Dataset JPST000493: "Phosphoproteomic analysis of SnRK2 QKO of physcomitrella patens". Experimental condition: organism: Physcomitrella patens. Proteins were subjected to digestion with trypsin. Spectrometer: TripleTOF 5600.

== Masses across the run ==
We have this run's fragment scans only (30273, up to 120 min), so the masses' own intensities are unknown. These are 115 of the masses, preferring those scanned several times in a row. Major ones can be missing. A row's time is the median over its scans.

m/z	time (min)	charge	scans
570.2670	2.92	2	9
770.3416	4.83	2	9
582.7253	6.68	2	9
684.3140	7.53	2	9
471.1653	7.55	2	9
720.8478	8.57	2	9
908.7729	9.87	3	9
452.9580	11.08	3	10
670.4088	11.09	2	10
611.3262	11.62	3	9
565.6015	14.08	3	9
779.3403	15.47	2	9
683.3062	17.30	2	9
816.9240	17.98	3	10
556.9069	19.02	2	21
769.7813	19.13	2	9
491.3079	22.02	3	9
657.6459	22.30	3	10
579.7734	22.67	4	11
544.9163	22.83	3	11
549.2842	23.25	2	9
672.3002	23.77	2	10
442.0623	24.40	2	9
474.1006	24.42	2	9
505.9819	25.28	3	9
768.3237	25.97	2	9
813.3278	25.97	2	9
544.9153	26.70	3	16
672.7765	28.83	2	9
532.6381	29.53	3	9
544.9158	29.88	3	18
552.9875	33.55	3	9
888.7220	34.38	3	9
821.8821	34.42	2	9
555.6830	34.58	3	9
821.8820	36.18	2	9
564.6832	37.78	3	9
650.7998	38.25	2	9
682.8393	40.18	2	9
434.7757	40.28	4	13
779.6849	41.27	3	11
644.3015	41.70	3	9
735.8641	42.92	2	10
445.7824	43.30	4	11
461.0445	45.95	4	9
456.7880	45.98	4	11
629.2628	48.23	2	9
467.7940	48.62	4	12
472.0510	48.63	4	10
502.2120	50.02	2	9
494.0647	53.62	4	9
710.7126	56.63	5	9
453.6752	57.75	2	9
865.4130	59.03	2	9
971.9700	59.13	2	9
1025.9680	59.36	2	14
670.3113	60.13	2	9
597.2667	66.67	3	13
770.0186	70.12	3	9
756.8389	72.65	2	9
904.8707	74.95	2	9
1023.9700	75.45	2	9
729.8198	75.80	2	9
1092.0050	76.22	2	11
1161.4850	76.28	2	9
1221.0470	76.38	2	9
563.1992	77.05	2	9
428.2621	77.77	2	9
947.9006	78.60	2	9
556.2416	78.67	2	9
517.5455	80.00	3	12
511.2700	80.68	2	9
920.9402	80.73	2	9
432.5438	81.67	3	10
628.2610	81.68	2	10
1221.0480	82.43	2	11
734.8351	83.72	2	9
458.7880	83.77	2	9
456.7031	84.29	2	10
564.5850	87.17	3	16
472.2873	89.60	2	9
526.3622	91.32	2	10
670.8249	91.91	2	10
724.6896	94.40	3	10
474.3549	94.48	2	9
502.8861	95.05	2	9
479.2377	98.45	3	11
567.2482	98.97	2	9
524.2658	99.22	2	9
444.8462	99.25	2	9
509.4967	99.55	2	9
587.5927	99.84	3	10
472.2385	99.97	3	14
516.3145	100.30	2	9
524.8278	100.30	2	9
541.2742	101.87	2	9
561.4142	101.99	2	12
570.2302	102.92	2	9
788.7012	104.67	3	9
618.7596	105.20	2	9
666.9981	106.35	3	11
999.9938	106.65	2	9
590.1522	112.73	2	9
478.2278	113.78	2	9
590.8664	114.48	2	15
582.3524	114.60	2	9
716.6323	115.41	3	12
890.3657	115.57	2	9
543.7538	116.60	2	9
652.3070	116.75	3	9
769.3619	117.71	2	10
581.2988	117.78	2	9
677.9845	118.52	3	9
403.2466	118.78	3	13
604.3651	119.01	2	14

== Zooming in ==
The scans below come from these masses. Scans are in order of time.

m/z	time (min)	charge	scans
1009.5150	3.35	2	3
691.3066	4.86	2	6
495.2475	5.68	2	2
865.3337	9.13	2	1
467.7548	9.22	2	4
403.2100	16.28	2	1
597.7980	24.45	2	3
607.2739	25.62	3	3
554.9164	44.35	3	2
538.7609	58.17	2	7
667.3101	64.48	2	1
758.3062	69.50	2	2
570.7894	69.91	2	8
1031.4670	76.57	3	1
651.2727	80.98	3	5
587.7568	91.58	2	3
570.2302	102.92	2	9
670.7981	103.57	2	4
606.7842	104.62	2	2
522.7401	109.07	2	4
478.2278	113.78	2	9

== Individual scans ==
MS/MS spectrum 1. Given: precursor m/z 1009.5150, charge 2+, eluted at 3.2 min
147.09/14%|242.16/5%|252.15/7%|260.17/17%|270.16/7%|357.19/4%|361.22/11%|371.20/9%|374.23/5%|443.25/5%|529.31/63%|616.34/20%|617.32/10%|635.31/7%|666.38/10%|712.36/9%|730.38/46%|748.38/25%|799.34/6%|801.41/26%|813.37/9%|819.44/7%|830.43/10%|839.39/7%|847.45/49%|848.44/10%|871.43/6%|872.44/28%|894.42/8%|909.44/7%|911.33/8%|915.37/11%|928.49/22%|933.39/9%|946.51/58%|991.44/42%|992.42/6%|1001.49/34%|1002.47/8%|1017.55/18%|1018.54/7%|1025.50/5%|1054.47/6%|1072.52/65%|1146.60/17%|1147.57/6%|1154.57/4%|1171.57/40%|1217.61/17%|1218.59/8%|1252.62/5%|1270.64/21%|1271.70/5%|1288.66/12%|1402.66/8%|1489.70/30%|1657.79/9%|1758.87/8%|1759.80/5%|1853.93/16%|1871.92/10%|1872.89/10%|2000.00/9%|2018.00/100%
Call: GALEYTIVVAEAANSPATLQ - 0.90
Explained peaks:
- 1072.52: y11
- 529.31: y5
- 946.51: b9
- 847.45: b8
- 730.38: y7
- 1171.57: y12
- 1001.49: y10
- 872.44: y9
- 801.41: y8
- 748.38: b7
- 928.49: b9-H2O
- 1270.64: y13
- 616.34: y6
- 1017.55: b10
- 1217.61: b12
- 1146.60: b11
- 1853.93: b19-H2O
- 1288.66: b13
- 712.36: y7-H2O
- 1758.87: b18
- 635.31: b6
- 1154.57: y12-NH3

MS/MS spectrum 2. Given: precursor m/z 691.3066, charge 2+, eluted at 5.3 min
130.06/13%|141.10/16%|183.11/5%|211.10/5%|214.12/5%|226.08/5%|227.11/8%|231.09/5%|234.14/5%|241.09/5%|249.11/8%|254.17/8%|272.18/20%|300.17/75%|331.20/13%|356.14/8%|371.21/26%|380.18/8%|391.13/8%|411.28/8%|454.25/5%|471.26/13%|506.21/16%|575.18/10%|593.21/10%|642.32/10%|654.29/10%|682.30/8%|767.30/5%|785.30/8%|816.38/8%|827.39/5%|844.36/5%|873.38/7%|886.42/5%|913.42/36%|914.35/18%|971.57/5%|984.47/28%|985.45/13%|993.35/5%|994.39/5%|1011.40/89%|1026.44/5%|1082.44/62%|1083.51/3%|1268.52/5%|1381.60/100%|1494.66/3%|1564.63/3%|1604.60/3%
Call: LWAPEESAS[Phospho]PSK - 0.95
Explained peaks:
- 1381.60: precursor
- 1011.40: y9
- 300.17: b2
- 1082.44: y10
- 913.42: y9-H3PO4
- 984.47: y10-H3PO4
- 371.21: b3
- 272.18: a2
- 914.35: y8
- 506.21: y9^2+
- 331.20: y3
- 471.26: y5-H3PO4
- 642.32: precursor-H3PO4^2+
- 816.38: y8-H3PO4
- 356.14: int PEE
- 682.30: precursor-H2O^2+
- 785.30: y7
- 234.14: y2
- 767.30: y7-H2O
- 994.39: y9-NH3
- 1268.52: y11

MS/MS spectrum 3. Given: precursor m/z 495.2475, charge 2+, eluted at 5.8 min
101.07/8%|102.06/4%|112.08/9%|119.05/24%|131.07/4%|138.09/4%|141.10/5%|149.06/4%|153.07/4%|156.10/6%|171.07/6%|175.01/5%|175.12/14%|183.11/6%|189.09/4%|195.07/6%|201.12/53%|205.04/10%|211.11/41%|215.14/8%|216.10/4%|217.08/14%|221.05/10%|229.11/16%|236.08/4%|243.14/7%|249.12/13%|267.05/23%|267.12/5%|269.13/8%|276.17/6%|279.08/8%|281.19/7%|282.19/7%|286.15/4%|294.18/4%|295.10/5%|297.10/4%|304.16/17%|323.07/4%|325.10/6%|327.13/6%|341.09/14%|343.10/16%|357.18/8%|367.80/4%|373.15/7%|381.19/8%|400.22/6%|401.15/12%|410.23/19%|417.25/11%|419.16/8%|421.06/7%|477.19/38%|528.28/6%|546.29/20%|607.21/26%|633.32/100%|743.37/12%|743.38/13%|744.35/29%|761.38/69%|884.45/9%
Call: DLQSELER - 0.99
Explained peaks:
- 633.32: y5
- 761.38: y6
- 201.12: a2
- 211.11: b2-H2O
- 744.35: y6-NH3
- 546.29: y4
- 304.16: y2
- 229.11: b2
- 175.12: y1
- 217.08: int SE
- 743.37: y6-H2O
- 417.25: y3
- 357.18: b3
- 381.19: y6^2+
- 528.28: y4-H2O
- 400.22: y3-NH3
- 286.15: y2-H2O
- 216.10: int QS

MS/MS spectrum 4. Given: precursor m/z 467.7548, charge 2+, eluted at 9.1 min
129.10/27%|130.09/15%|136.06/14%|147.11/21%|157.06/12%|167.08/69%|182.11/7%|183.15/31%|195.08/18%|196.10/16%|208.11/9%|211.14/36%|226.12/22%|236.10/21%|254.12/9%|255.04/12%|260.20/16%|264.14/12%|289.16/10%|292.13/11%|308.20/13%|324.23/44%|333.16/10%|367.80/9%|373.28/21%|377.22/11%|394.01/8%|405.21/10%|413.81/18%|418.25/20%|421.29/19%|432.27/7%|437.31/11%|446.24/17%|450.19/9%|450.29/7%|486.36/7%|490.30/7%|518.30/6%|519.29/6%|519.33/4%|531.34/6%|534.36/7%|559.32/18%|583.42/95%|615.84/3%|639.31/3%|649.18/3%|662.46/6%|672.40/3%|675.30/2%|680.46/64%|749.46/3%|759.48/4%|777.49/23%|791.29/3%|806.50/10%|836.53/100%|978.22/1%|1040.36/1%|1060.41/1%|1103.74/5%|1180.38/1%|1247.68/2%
Call: SS[Phospho]PPIILK - 0.80; or S[Phospho]SPPIILK - 0.20
Explained peaks under the best match:
- 583.42: y5
- 680.46: y6
- 324.23: int PII
- 129.10: y1-H2O
- 147.11: y1
- 373.28: y3
- 421.29: int PPII
- 260.20: y2
- 130.09: y1-NH3
- 308.20: int PPI
- 255.04: b2
- 157.06: b2-H3PO4
- 437.31: int PIIL
- 486.36: y4
- 675.30: b6

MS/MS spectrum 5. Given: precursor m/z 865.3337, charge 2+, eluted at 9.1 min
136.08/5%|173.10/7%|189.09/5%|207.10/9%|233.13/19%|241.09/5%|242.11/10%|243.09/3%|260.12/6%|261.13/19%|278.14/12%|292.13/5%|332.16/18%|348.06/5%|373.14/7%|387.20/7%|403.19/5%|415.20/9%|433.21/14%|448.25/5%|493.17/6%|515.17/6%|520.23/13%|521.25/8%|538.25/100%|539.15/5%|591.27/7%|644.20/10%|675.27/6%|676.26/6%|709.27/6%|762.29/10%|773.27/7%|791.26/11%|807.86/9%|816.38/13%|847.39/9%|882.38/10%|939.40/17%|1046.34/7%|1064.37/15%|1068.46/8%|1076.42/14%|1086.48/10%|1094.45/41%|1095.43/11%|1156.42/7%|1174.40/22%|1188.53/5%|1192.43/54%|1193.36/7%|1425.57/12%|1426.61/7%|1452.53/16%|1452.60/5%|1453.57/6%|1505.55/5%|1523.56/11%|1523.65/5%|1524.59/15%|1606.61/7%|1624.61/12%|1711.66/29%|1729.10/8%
Call: TNS[Phospho]SSSFGSEGAPYATS - 0.30; or TNSS[Phospho]SSFGSEGAPYATS - 0.30; or TNSSS[Phospho]SFGSEGAPYATS - 0.20; or T[Phospho]NSSSSFGSEGAPYATS - 0.15
Explained peaks under the best match:
- 538.25: y5
- 1192.43: b12
- 1094.45: b12-H3PO4
- 1174.40: b12-H2O
- 233.13: int PY-CO
- 261.13: int PY
- 332.16: int APY
- 939.40: y10
- 1452.53: b14
- 1064.37: b10
- 433.21: int PYAT
- 520.23: y5-H2O
- 1624.61: b16
- 278.14: y3
- 1425.57: b15-H3PO4
- 791.26: b7
- 1523.56: b15
- 644.20: b6
- 1086.48: y11
- 882.38: y9
- 207.10: y2
- 1068.46: y11-H2O
- 1606.61: b16-H2O
- 591.27: y6-H2O
- 1046.34: b10-H2O
- 260.12: y3-H2O
- 136.08: immonium Y
- 539.15: b5-H2O
- 1505.55: b15-H2O
- 189.09: y2-H2O

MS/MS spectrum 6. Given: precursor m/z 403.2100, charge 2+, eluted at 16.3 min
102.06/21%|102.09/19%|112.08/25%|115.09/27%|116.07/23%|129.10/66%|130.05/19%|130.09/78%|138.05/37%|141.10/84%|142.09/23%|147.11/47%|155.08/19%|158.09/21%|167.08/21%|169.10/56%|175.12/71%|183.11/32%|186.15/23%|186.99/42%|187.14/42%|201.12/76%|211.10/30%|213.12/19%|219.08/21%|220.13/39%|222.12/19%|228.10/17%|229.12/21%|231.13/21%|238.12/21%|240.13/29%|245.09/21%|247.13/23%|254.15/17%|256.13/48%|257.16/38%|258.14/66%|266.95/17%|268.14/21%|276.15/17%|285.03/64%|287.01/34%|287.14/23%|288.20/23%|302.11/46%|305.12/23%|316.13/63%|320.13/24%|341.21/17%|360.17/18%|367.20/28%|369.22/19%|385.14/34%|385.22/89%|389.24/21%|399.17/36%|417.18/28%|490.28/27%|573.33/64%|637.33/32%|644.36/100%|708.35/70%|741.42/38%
Call: PAM[Oxidation]TIEK - 0.99
Explained peaks:
- 644.36: y6-CH4SO
- 141.10: a2
- 130.09: y1-NH3
- 708.35: y6
- 258.14: y2-H2O
- 129.10: y1-H2O
- 316.13: b3
- 169.10: b2
- 147.11: y1
- 302.11: int AM[Oxidation]T-H2O
- 399.17: b4-H2O
- 637.33: y5
- 417.18: b4
- 490.28: y4
- 320.13: int AM[Oxidation]T
- 389.24: y3
- 276.15: y2

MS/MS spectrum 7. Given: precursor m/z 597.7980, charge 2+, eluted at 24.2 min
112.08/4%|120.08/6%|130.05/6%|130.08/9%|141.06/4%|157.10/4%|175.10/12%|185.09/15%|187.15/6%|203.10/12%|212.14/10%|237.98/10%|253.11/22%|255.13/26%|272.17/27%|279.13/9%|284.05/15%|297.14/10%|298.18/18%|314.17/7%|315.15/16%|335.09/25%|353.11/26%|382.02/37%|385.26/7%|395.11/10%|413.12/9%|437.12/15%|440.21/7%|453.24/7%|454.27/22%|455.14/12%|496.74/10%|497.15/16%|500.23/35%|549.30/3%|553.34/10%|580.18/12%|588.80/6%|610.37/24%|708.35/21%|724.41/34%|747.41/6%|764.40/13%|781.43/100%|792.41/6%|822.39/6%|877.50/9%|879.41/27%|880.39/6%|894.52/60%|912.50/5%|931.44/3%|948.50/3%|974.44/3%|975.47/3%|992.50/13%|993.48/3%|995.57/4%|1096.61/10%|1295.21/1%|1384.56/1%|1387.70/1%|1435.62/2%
Call: TTLGNGVS[Phospho]LPR - 0.99
Explained peaks:
- 781.43: y8-H3PO4
- 894.52: y9-H3PO4
- 724.41: y7-H3PO4
- 272.17: y2
- 879.41: y8
- 610.37: y6-H3PO4
- 454.27: y4-H3PO4
- 708.35: y6
- 298.18: b3-H2O
- 185.09: b2-H2O
- 992.50: y9
- 175.10: a2
- 203.10: b2
- 496.74: y9^2+
- 553.34: y5-H3PO4
- 385.26: y3
- 440.21: y8^2+
- 588.80: precursor-H2O^2+
- 822.39: y7
- 157.10: int GV
- 995.57: y10-H3PO4
- 975.47: y9-NH3

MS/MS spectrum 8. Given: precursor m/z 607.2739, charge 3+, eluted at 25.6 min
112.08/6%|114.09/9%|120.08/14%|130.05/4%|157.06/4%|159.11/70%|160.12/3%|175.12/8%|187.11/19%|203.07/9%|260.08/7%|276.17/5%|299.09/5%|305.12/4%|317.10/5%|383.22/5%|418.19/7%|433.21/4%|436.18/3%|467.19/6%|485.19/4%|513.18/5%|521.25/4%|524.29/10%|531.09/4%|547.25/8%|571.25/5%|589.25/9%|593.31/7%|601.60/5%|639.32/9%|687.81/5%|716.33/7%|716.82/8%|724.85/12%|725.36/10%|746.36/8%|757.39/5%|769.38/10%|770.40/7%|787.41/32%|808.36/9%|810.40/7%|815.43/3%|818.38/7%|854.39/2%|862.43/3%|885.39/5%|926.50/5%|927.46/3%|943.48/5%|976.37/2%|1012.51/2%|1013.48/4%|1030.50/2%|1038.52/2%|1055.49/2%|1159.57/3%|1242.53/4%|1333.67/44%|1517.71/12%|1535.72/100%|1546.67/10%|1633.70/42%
Call: SVSDGGFERPPS[Phospho]FTTR - 0.90; or SVSDGGFERPPSFT[Phospho]TR - 0.05
Explained peaks under the best match:
- 1535.72: y14-H3PO4
- 159.11: a2
- 1333.67: y12-H3PO4
- 1633.70: y14
- 787.41: y7-H3PO4
- 187.11: b2
- 120.08: immonium F
- 724.85: y13-H3PO4^2+
- 1546.67: y13
- 524.29: y4
- 203.07: int SD
- 808.36: y14-H2O^2+
- 175.12: y1
- 716.33: y12^2+
- 593.31: y5-H3PO4
- 687.81: y11^2+
- 601.60: precursor-NH3^3+
- 885.39: y7
- 276.17: y2
- 521.25: y8^2+
- 485.19: b6-H2O

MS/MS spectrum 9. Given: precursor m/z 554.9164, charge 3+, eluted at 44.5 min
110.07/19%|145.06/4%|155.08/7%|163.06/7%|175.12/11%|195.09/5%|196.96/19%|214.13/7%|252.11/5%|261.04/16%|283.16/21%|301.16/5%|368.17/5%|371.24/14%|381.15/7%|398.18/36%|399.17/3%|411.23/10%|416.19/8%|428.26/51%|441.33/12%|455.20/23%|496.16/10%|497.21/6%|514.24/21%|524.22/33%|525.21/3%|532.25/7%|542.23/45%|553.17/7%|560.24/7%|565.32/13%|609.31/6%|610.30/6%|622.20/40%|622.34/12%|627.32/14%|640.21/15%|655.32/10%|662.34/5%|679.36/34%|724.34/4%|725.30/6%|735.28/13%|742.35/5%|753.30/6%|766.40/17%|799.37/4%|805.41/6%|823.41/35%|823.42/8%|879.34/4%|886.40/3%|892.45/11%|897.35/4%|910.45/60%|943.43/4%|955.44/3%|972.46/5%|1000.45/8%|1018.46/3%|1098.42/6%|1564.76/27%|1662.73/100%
Call: RGS[Phospho]DGSISGSGGHGPVR - 0.99
Explained peaks:
- 1662.73: precursor
- 910.45: y10
- 428.26: y4
- 542.23: b6-H3PO4
- 622.20: b6-H2O
- 398.18: b4-H3PO4
- 823.41: y9
- 679.36: y7
- 455.20: b5-H3PO4
- 283.16: b3-H3PO4
- 110.07: immonium H
- 766.40: y8
- 640.21: b6
- 371.24: y3
- 565.32: y5
- 735.28: b7-H2O
- 622.34: y6
- 892.45: y10-H2O
- 175.12: y1
- 411.23: y4-NH3
- 496.16: b4
- 655.32: b7-H3PO4
- 1000.45: b12-H3PO4
- 214.13: b2
- 553.17: b5
- 155.08: int GP
- 753.30: b7
- 725.30: y15^2+
- 805.41: y9-H2O
- 1098.42: b12
- 195.09: int GH
- 252.11: int GGH
- 742.35: b8-H3PO4
- 662.34: y7-NH3
- 799.37: b9-H3PO4
- 145.06: int GS
- 897.35: b9
- 879.34: b9-H2O
- 943.43: b11-H3PO4
- 886.40: b10-H3PO4

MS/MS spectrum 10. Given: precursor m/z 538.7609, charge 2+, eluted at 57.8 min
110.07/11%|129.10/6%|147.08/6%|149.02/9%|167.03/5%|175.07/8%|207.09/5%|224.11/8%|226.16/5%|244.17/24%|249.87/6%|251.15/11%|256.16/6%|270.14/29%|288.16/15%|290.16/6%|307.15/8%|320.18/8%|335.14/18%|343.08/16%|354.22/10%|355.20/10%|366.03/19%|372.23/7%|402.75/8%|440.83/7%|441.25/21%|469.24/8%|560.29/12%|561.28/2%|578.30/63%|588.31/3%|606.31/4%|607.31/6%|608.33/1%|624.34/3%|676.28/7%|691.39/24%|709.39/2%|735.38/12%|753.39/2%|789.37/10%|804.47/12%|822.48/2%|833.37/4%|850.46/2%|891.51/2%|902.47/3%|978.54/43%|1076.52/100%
Call: SSLLHS[Phospho]QPK - 0.99
Explained peaks:
- 1076.52: precursor
- 578.30: y5-H3PO4
- 270.14: b3-H2O
- 691.39: y6-H3PO4
- 244.17: y2
- 441.25: y4-H3PO4
- 288.16: b3
- 735.38: b7-H3PO4
- 804.47: y7-H3PO4
- 110.07: immonium H
- 251.15: int LH
- 789.37: y6
- 354.22: y3-H2O
- 355.20: y3-NH3
- 175.07: b2
- 676.28: y5
- 372.23: y3
- 147.08: a2
- 129.10: y1-H2O
- 226.16: y2-H2O
- 833.37: b7
- 891.51: y8-H3PO4

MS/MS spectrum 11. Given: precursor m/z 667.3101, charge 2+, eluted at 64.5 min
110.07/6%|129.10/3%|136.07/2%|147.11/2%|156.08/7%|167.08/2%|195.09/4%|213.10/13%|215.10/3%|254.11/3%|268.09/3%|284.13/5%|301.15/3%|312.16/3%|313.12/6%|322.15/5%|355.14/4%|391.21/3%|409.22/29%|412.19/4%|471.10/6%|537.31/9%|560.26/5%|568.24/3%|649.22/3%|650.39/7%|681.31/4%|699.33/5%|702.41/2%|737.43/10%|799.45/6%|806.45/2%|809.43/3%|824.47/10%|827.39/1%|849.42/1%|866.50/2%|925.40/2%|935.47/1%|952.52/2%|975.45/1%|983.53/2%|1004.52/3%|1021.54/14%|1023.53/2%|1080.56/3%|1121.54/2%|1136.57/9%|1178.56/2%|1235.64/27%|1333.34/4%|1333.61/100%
Call: VDS[Phospho]QSSLKPVGH - 0.99
Explained peaks:
- 1333.61: precursor
- 409.22: y4
- 1021.54: y10-H3PO4
- 213.10: y2
- 824.47: y8
- 737.43: y7
- 537.31: y5
- 1136.57: y11-H3PO4
- 156.08: y1
- 650.39: y6
- 110.07: immonium H
- 699.33: b7-H3PO4
- 560.26: y10^2+
- 284.13: b3-H3PO4
- 412.19: b4-H3PO4
- 312.16: y3
- 1080.56: b11-H3PO4
- 391.21: y4-H2O
- 215.10: b2
- 925.40: b8
- 806.45: y8-H2O
- 1178.56: b11
- 952.52: y9
- 1121.54: b10
- 1023.53: b10-H3PO4

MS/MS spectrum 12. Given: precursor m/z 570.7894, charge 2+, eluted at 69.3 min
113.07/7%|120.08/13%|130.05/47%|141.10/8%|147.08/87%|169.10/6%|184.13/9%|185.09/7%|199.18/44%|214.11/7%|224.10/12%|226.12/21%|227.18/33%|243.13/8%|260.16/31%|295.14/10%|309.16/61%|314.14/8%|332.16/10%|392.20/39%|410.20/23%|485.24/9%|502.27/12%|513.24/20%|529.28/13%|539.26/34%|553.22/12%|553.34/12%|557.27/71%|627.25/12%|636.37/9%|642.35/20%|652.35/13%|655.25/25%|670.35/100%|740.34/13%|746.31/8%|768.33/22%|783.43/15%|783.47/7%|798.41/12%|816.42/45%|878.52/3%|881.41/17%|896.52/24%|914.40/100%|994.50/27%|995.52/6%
Call: IIPAGTT[Phospho]FLQ - 0.80; or IIPAGT[Phospho]TFLQ - 0.20
Explained peaks under the best match:
- 914.40: y8
- 147.08: y1
- 130.05: y1-NH3
- 816.42: y8-H3PO4
- 199.18: a2
- 227.18: b2
- 260.16: y2
- 994.50: b9
- 655.25: int PAGTT[Phospho]F
- 896.52: b9-H3PO4
- 226.12: int PAG
- 881.41: b8
- 783.43: b8-H3PO4
- 120.08: immonium F
- 553.34: b6
- 636.37: b7-H3PO4
- 746.31: y6
- 243.13: y2-NH3
- 169.10: int PA

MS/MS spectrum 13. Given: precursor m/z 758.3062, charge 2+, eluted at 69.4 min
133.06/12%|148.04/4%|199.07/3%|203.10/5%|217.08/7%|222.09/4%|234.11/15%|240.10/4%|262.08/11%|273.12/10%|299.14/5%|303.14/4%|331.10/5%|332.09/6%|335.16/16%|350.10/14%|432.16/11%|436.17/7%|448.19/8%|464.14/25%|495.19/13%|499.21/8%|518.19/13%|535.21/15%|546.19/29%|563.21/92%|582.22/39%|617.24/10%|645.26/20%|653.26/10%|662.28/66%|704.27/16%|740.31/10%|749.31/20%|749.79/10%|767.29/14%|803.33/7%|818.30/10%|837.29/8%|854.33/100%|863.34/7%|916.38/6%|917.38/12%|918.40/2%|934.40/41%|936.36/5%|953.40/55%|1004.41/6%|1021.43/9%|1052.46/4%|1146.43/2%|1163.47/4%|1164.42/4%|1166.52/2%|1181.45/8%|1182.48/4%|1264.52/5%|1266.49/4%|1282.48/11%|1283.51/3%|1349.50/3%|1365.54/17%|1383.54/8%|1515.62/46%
Call: DSM[Oxidation]NVVSNASC[Carbamidomethyl]TTN - 0.99
Explained peaks:
- 854.33: y8
- 563.21: b5
- 662.28: b6
- 953.40: y9
- 934.40: b9
- 582.22: y5
- 546.19: b5-NH3
- 464.14: b4
- 645.26: b6-NH3
- 749.31: b7
- 1365.54: b13-H2O
- 335.16: y3
- 234.11: y2
- 350.10: b3
- 767.29: y7
- 495.19: y4
- 133.06: y1
- 917.38: b9-NH3
- 262.08: int M[Oxidation]N
- 653.26: y6
- 749.79: precursor-NH3^2+
- 273.12: int SNA
- 1021.43: b10
- 499.21: b5-CH4SO
- 1181.45: b11
- 1383.54: b13
- 217.08: y2-NH3
- 332.09: b3-H2O
- 1004.41: b10-NH3
- 916.38: b9-H2O
- 1264.52: b12-H2O
- 203.10: int TT
- 936.36: y9-NH3
- 1164.42: b11-NH3
- 1052.46: y10
- 1163.47: b11-H2O
- 1166.52: y11

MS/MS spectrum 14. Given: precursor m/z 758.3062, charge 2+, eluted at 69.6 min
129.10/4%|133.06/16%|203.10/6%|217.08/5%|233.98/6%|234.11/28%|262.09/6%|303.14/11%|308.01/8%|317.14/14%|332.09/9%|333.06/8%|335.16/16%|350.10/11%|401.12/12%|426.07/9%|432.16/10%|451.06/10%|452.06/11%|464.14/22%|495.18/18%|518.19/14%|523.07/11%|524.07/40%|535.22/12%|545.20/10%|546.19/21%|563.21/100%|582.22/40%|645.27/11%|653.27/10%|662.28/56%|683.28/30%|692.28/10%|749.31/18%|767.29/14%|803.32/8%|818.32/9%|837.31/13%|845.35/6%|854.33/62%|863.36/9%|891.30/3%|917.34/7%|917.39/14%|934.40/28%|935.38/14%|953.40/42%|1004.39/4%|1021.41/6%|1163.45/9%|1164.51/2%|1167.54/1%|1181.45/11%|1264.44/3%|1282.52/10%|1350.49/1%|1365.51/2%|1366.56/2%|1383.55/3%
The same precursor as scan 13 and at about the same time. The peaks in common include that scan's y1, y2, y3, y4, y5, y7, y8 and y9.
Call: DSM[Oxidation]NVVSNASC[Carbamidomethyl]TTN - 0.99
Explained peaks:
- 563.21: b5
- 854.33: y8
- 662.28: b6
- 953.40: y9
- 582.22: y5
- 234.11: y2
- 934.40: b9
- 464.14: b4
- 546.19: b5-NH3
- 495.18: y4
- 749.31: b7
- 335.16: y3
- 133.06: y1
- 935.38: y9-H2O
- 317.14: y3-H2O
- 767.29: y7
- 837.31: y8-NH3
- 535.22: a5
- 1181.45: b11
- 350.10: b3
- 1282.52: b12
- 545.20: b5-H2O
- 1163.45: b11-H2O
- 863.36: b8
- 332.09: b3-H2O
- 1021.41: b10
- 845.35: b8-H2O
- 1004.39: b10-NH3
- 1383.55: b13

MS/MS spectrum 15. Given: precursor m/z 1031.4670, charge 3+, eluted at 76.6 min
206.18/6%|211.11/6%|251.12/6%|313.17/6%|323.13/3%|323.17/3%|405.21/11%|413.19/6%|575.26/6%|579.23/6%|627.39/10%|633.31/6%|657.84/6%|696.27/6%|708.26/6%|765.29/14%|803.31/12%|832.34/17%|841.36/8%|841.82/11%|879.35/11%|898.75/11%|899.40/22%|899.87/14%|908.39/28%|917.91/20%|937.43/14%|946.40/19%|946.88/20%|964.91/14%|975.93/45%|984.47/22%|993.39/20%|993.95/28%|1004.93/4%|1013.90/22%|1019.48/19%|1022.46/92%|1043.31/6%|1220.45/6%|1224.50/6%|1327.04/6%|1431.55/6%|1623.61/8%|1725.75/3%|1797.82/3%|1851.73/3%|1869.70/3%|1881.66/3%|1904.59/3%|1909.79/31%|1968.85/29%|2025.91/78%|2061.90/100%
Call: no reliable match

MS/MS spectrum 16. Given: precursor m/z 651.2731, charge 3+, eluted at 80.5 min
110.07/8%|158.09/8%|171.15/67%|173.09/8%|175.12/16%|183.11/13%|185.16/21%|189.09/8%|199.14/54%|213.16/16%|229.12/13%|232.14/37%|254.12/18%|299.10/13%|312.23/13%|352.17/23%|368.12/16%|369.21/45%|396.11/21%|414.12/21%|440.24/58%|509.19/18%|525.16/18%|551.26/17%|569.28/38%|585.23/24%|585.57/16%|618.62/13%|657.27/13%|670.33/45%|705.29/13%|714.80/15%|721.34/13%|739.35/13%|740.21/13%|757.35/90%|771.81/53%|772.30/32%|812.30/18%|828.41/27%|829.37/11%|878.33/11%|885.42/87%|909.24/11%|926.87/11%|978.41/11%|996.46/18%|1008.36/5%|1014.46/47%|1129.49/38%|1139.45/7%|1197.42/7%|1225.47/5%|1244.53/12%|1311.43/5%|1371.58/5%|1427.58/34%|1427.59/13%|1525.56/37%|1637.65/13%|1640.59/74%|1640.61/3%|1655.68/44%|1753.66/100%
Call: VVIDGGS[Phospho]DDEGASTEAHGR - 0.99
Explained peaks:
- 1753.66: y17
- 757.35: y7
- 885.42: y9
- 1640.59: y16
- 171.15: a2
- 440.24: y4
- 199.14: b2
- 771.81: y16-H3PO4^2+
- 1014.46: y10
- 670.33: y6
- 1655.68: y17-H3PO4
- 1129.49: y11
- 569.28: y5
- 232.14: y2
- 1525.56: y15
- 1427.58: y15-H3PO4
- 828.41: y8
- 585.23: y17^3+
- 352.17: y3-NH3
- 185.16: int VI-CO
- 812.30: y16-NH3^2+
- 996.46: y10-H2O
- 551.26: y5-H2O
- 175.12: y1
- 213.16: int VI
- 229.12: int ID
- 312.23: b3
- 618.62: precursor-H3PO4^3+
- 657.27: y13-H3PO4^2+
- 739.35: y7-H2O
- 1244.53: y12
- 926.87: y18^2+
- 110.07: immonium H
- 158.09: y1-NH3

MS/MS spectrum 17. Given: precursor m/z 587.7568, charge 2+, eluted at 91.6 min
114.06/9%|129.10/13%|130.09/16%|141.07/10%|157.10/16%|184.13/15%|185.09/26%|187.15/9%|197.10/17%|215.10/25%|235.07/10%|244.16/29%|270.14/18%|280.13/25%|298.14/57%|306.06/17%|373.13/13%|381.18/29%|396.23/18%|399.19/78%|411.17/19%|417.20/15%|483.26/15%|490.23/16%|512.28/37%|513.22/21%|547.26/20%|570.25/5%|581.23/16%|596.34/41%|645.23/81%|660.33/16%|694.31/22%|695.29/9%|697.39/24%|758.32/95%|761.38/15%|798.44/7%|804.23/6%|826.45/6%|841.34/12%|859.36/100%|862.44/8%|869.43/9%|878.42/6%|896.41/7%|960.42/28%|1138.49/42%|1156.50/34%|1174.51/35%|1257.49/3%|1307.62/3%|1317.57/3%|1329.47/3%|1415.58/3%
Call: [Acetyl]-ATTTLSM[Oxidation]S[Phospho]PK - 0.95
Explained peaks:
- 859.36: y7
- 758.32: y6
- 645.23: y5
- 399.19: b4-H2O
- 298.14: b3-H2O
- 1174.51: precursor
- 244.16: y2
- 960.42: y8
- 215.10: b2
- 547.26: y5-H3PO4
- 660.33: y6-H3PO4
- 581.23: y5-CH4SO
- 130.09: y1-NH3
- 417.20: b4
- 761.38: y7-H3PO4
- 129.10: y1-H2O
- 841.34: y7-H2O
- 235.07: int SM[Oxidation]
- 862.44: y8-H3PO4

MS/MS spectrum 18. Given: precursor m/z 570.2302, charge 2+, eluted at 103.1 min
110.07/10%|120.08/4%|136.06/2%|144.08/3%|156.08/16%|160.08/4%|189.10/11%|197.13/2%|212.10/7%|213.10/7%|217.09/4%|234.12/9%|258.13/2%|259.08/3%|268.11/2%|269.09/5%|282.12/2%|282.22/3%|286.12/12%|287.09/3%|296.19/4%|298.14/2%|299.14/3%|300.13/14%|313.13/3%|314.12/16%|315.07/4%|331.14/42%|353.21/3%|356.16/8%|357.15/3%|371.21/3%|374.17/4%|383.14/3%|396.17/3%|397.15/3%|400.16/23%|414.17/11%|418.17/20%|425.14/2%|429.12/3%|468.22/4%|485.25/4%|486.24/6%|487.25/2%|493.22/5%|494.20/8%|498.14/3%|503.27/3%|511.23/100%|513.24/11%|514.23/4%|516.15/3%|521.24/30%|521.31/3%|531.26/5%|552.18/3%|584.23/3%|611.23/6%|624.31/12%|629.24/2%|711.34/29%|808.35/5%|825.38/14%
Call: S[Phospho]FNSRSSM[Oxidation]K - 0.99
Explained peaks:
- 331.14: b3-H3PO4
- 521.24: precursor-H3PO4^2+
- 711.34: y6
- 418.17: b4-H3PO4
- 825.38: y7
- 624.31: y5
- 808.35: y7-NH3
- 468.22: y4
- 120.08: immonium F
- 217.09: b2-H3PO4
- 429.12: b3
- 498.14: b4-H2O
- 516.15: b4

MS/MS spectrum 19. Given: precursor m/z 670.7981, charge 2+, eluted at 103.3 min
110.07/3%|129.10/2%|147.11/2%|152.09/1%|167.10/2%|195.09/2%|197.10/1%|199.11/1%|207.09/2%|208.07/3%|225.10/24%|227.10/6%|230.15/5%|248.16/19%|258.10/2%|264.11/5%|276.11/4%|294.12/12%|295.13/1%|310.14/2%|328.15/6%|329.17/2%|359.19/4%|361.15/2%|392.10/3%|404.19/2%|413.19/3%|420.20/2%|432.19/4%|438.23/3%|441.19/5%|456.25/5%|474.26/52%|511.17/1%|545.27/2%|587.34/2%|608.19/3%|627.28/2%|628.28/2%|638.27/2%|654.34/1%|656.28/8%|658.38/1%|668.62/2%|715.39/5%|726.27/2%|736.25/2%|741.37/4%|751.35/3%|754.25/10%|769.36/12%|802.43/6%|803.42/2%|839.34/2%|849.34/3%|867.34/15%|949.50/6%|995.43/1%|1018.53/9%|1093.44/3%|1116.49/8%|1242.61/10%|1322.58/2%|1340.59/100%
Call: SHS[Phospho]FSGAIPETK - 0.99
Explained peaks:
- 1340.59: precursor
- 474.26: y4
- 225.10: b2
- 248.16: y2
- 867.34: b8
- 769.36: b8-H3PO4
- 294.12: b3-H3PO4
- 754.25: b7
- 1018.53: y10-H3PO4
- 1116.49: y10
- 656.28: b7-H3PO4
- 802.43: y8
- 949.50: y9
- 328.15: int PET
- 227.10: int PE
- 715.39: y7
- 230.15: y2-H2O
- 456.25: y4-H2O
- 441.19: b4-H3PO4
- 359.19: y3-H2O
- 849.34: b8-H2O
- 110.07: immonium H
- 392.10: b3
- 1093.44: b10
- 608.19: b5-H2O
- 129.10: y1-H2O
- 587.34: y5
- 310.14: int PET-H2O
- 736.25: b7-H2O
- 147.11: y1
- 839.34: a8
- 627.28: y11^2+
- 207.09: b2-H2O
- 658.38: y6
- 199.11: int PE-CO

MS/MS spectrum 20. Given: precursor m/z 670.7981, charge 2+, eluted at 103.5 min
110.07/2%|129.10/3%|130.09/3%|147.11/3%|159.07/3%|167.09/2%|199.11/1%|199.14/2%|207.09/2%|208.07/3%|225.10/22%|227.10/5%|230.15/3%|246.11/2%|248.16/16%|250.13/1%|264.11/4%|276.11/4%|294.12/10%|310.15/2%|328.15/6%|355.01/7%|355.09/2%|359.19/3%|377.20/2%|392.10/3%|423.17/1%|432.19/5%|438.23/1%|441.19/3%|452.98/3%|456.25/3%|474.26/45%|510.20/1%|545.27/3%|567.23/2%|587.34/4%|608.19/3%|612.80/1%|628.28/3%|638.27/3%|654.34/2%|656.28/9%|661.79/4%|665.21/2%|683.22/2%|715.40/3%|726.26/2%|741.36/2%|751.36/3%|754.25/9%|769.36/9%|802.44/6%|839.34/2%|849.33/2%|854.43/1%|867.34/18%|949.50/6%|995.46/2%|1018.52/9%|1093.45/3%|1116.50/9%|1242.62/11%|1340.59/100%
Same precursor as scan 19 and at about the same time. The peaks in common include that scan's y1, y2, y4, y5, y7, y8, y9 and y10.
Call: SHS[Phospho]FSGAIPETK - 0.99
Explained peaks:
- 1340.59: precursor
- 474.26: y4
- 225.10: b2
- 867.34: b8
- 248.16: y2
- 294.12: b3-H3PO4
- 754.25: b7
- 1116.50: y10
- 1018.52: y10-H3PO4
- 656.28: b7-H3PO4
- 769.36: b8-H3PO4
- 949.50: y9
- 802.44: y8
- 328.15: int PET
- 227.10: int PE
- 661.79: precursor-H2O^2+
- 587.34: y5
- 129.10: y1-H2O
- 608.19: b5-H2O
- 1093.45: b10
- 441.19: b4-H3PO4
- 359.19: y3-H2O
- 392.10: b3
- 456.25: y4-H2O
- 130.09: y1-NH3
- 147.11: y1
- 230.15: y2-H2O
- 715.40: y7
- 839.34: a8
- 995.46: b10-H3PO4
- 110.07: immonium H
- 377.20: y3
- 849.33: b8-H2O
- 665.21: b6-H2O
- 726.26: a7
- 207.09: b2-H2O
- 683.22: b6
- 199.11: int PE-CO

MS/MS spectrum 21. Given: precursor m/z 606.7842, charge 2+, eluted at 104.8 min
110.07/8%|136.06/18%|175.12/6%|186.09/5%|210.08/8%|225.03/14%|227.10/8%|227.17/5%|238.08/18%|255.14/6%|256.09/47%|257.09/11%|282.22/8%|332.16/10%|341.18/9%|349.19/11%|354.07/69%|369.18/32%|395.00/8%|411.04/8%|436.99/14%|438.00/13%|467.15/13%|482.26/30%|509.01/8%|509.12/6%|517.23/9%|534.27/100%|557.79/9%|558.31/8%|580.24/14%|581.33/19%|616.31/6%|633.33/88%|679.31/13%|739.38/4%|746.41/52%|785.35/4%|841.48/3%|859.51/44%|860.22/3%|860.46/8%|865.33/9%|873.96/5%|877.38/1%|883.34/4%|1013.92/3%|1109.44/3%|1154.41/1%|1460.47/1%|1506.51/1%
Call: S[Phospho]GELLVGQSSR - 0.99
Explained peaks:
- 534.27: y5
- 633.33: y6
- 354.07: b3
- 746.41: y7
- 256.09: b3-H3PO4
- 859.51: y8
- 369.18: b4-H3PO4
- 482.26: b5-H3PO4
- 581.33: b6-H3PO4
- 225.03: b2
- 580.24: b5
- 679.31: b6
- 467.15: b4
- 332.16: y3-NH3
- 517.23: y5-NH3
- 557.79: precursor-H3PO4^2+
- 175.12: y1
- 616.31: y6-NH3
- 186.09: int GQ
- 227.17: int LL
- 841.48: y8-H2O

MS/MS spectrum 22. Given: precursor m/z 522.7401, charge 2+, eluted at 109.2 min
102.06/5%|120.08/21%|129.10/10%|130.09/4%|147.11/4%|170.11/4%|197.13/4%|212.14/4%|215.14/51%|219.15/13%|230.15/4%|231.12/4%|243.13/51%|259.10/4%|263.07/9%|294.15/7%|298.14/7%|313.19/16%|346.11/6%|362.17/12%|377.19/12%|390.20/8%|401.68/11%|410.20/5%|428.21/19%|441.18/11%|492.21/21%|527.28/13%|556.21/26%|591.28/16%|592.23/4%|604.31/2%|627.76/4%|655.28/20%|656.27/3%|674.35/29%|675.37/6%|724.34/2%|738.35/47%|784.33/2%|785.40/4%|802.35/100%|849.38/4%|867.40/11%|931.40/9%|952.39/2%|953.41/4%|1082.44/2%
Call: LEFVDM[Oxidation]M[Oxidation]K - 0.99
Explained peaks:
- 802.35: y6
- 215.14: a2
- 243.13: b2
- 738.35: y6-CH4SO
- 556.21: y4
- 120.08: immonium F
- 492.21: y4-CH4SO
- 655.28: y5
- 591.28: y5-CH4SO
- 362.17: int FVD
- 377.19: y3-CH4SO
- 401.68: y6^2+
- 441.18: y3
- 129.10: y1-H2O
- 263.07: int DM[Oxidation]
- 931.40: y7
- 390.20: b3
- 294.15: y2
- 147.11: y1
- 230.15: y2-CH4SO
- 604.31: b5
- 784.33: y6-H2O

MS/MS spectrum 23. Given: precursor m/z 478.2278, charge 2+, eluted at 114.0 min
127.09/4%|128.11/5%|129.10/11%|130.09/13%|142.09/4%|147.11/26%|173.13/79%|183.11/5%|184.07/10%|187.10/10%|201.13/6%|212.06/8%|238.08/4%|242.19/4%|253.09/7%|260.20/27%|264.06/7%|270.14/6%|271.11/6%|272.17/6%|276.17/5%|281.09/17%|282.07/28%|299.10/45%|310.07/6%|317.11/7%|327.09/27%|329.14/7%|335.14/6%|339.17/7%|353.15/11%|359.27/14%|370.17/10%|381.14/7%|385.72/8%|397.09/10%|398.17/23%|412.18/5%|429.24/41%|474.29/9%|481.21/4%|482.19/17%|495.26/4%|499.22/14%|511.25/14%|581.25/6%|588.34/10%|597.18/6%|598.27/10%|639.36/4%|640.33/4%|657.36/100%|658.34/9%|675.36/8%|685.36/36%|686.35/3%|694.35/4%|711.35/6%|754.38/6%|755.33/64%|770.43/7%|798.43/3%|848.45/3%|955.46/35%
Call: SLS[Phospho]NDVLK - 0.85; or S[Phospho]LSNDVLK - 0.10
Explained peaks under the best match:
- 657.36: y6-H3PO4
- 173.13: a2
- 755.33: y6
- 429.24: precursor-H3PO4^2+
- 260.20: y2
- 147.11: y1
- 281.09: int LS[Phospho]
- 359.27: y3
- 499.22: b5-H3PO4
- 130.09: y1-NH3
- 129.10: y1-H2O
- 588.34: y5
- 598.27: b6-H3PO4
- 474.29: y4
- 385.72: y7-H3PO4^2+
- 329.14: int NDV
- 770.43: y7-H3PO4
- 201.13: b2
- 270.14: b3-H3PO4
- 597.18: b5
- 183.11: b2-H2O

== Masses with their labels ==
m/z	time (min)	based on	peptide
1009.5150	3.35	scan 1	GALEYTIVVAEAANSPATLQ
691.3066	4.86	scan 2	LWAPEESAS[Phospho]PSK
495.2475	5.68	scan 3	DLQSELER
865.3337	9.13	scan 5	TNS[Phospho]SSSFGSEGAPYATS (site uncertain)
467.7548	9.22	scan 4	SS[Phospho]PPIILK (site uncertain)
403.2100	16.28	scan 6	PAM[Oxidation]TIEK
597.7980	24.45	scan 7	TTLGNGVS[Phospho]LPR
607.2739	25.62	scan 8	SVSDGGFERPPS[Phospho]FTTR (site uncertain)
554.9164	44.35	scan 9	RGS[Phospho]DGSISGSGGHGPVR
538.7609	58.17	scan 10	SSLLHS[Phospho]QPK
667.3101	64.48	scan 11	VDS[Phospho]QSSLKPVGH
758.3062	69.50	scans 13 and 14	DSM[Oxidation]NVVSNASC[Carbamidomethyl]TTN
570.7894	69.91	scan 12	IIPAGTT[Phospho]FLQ (site uncertain)
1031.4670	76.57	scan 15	unknown
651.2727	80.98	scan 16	VVIDGGS[Phospho]DDEGASTEAHGR
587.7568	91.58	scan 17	[Acetyl]-ATTTLSM[Oxidation]S[Phospho]PK
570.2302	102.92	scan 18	S[Phospho]FNSRSSM[Oxidation]K
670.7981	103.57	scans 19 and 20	SHS[Phospho]FSGAIPETK
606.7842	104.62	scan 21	S[Phospho]GELLVGQSSR
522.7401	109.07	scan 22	LEFVDM[Oxidation]M[Oxidation]K
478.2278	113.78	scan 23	SLS[Phospho]NDVLK (site uncertain)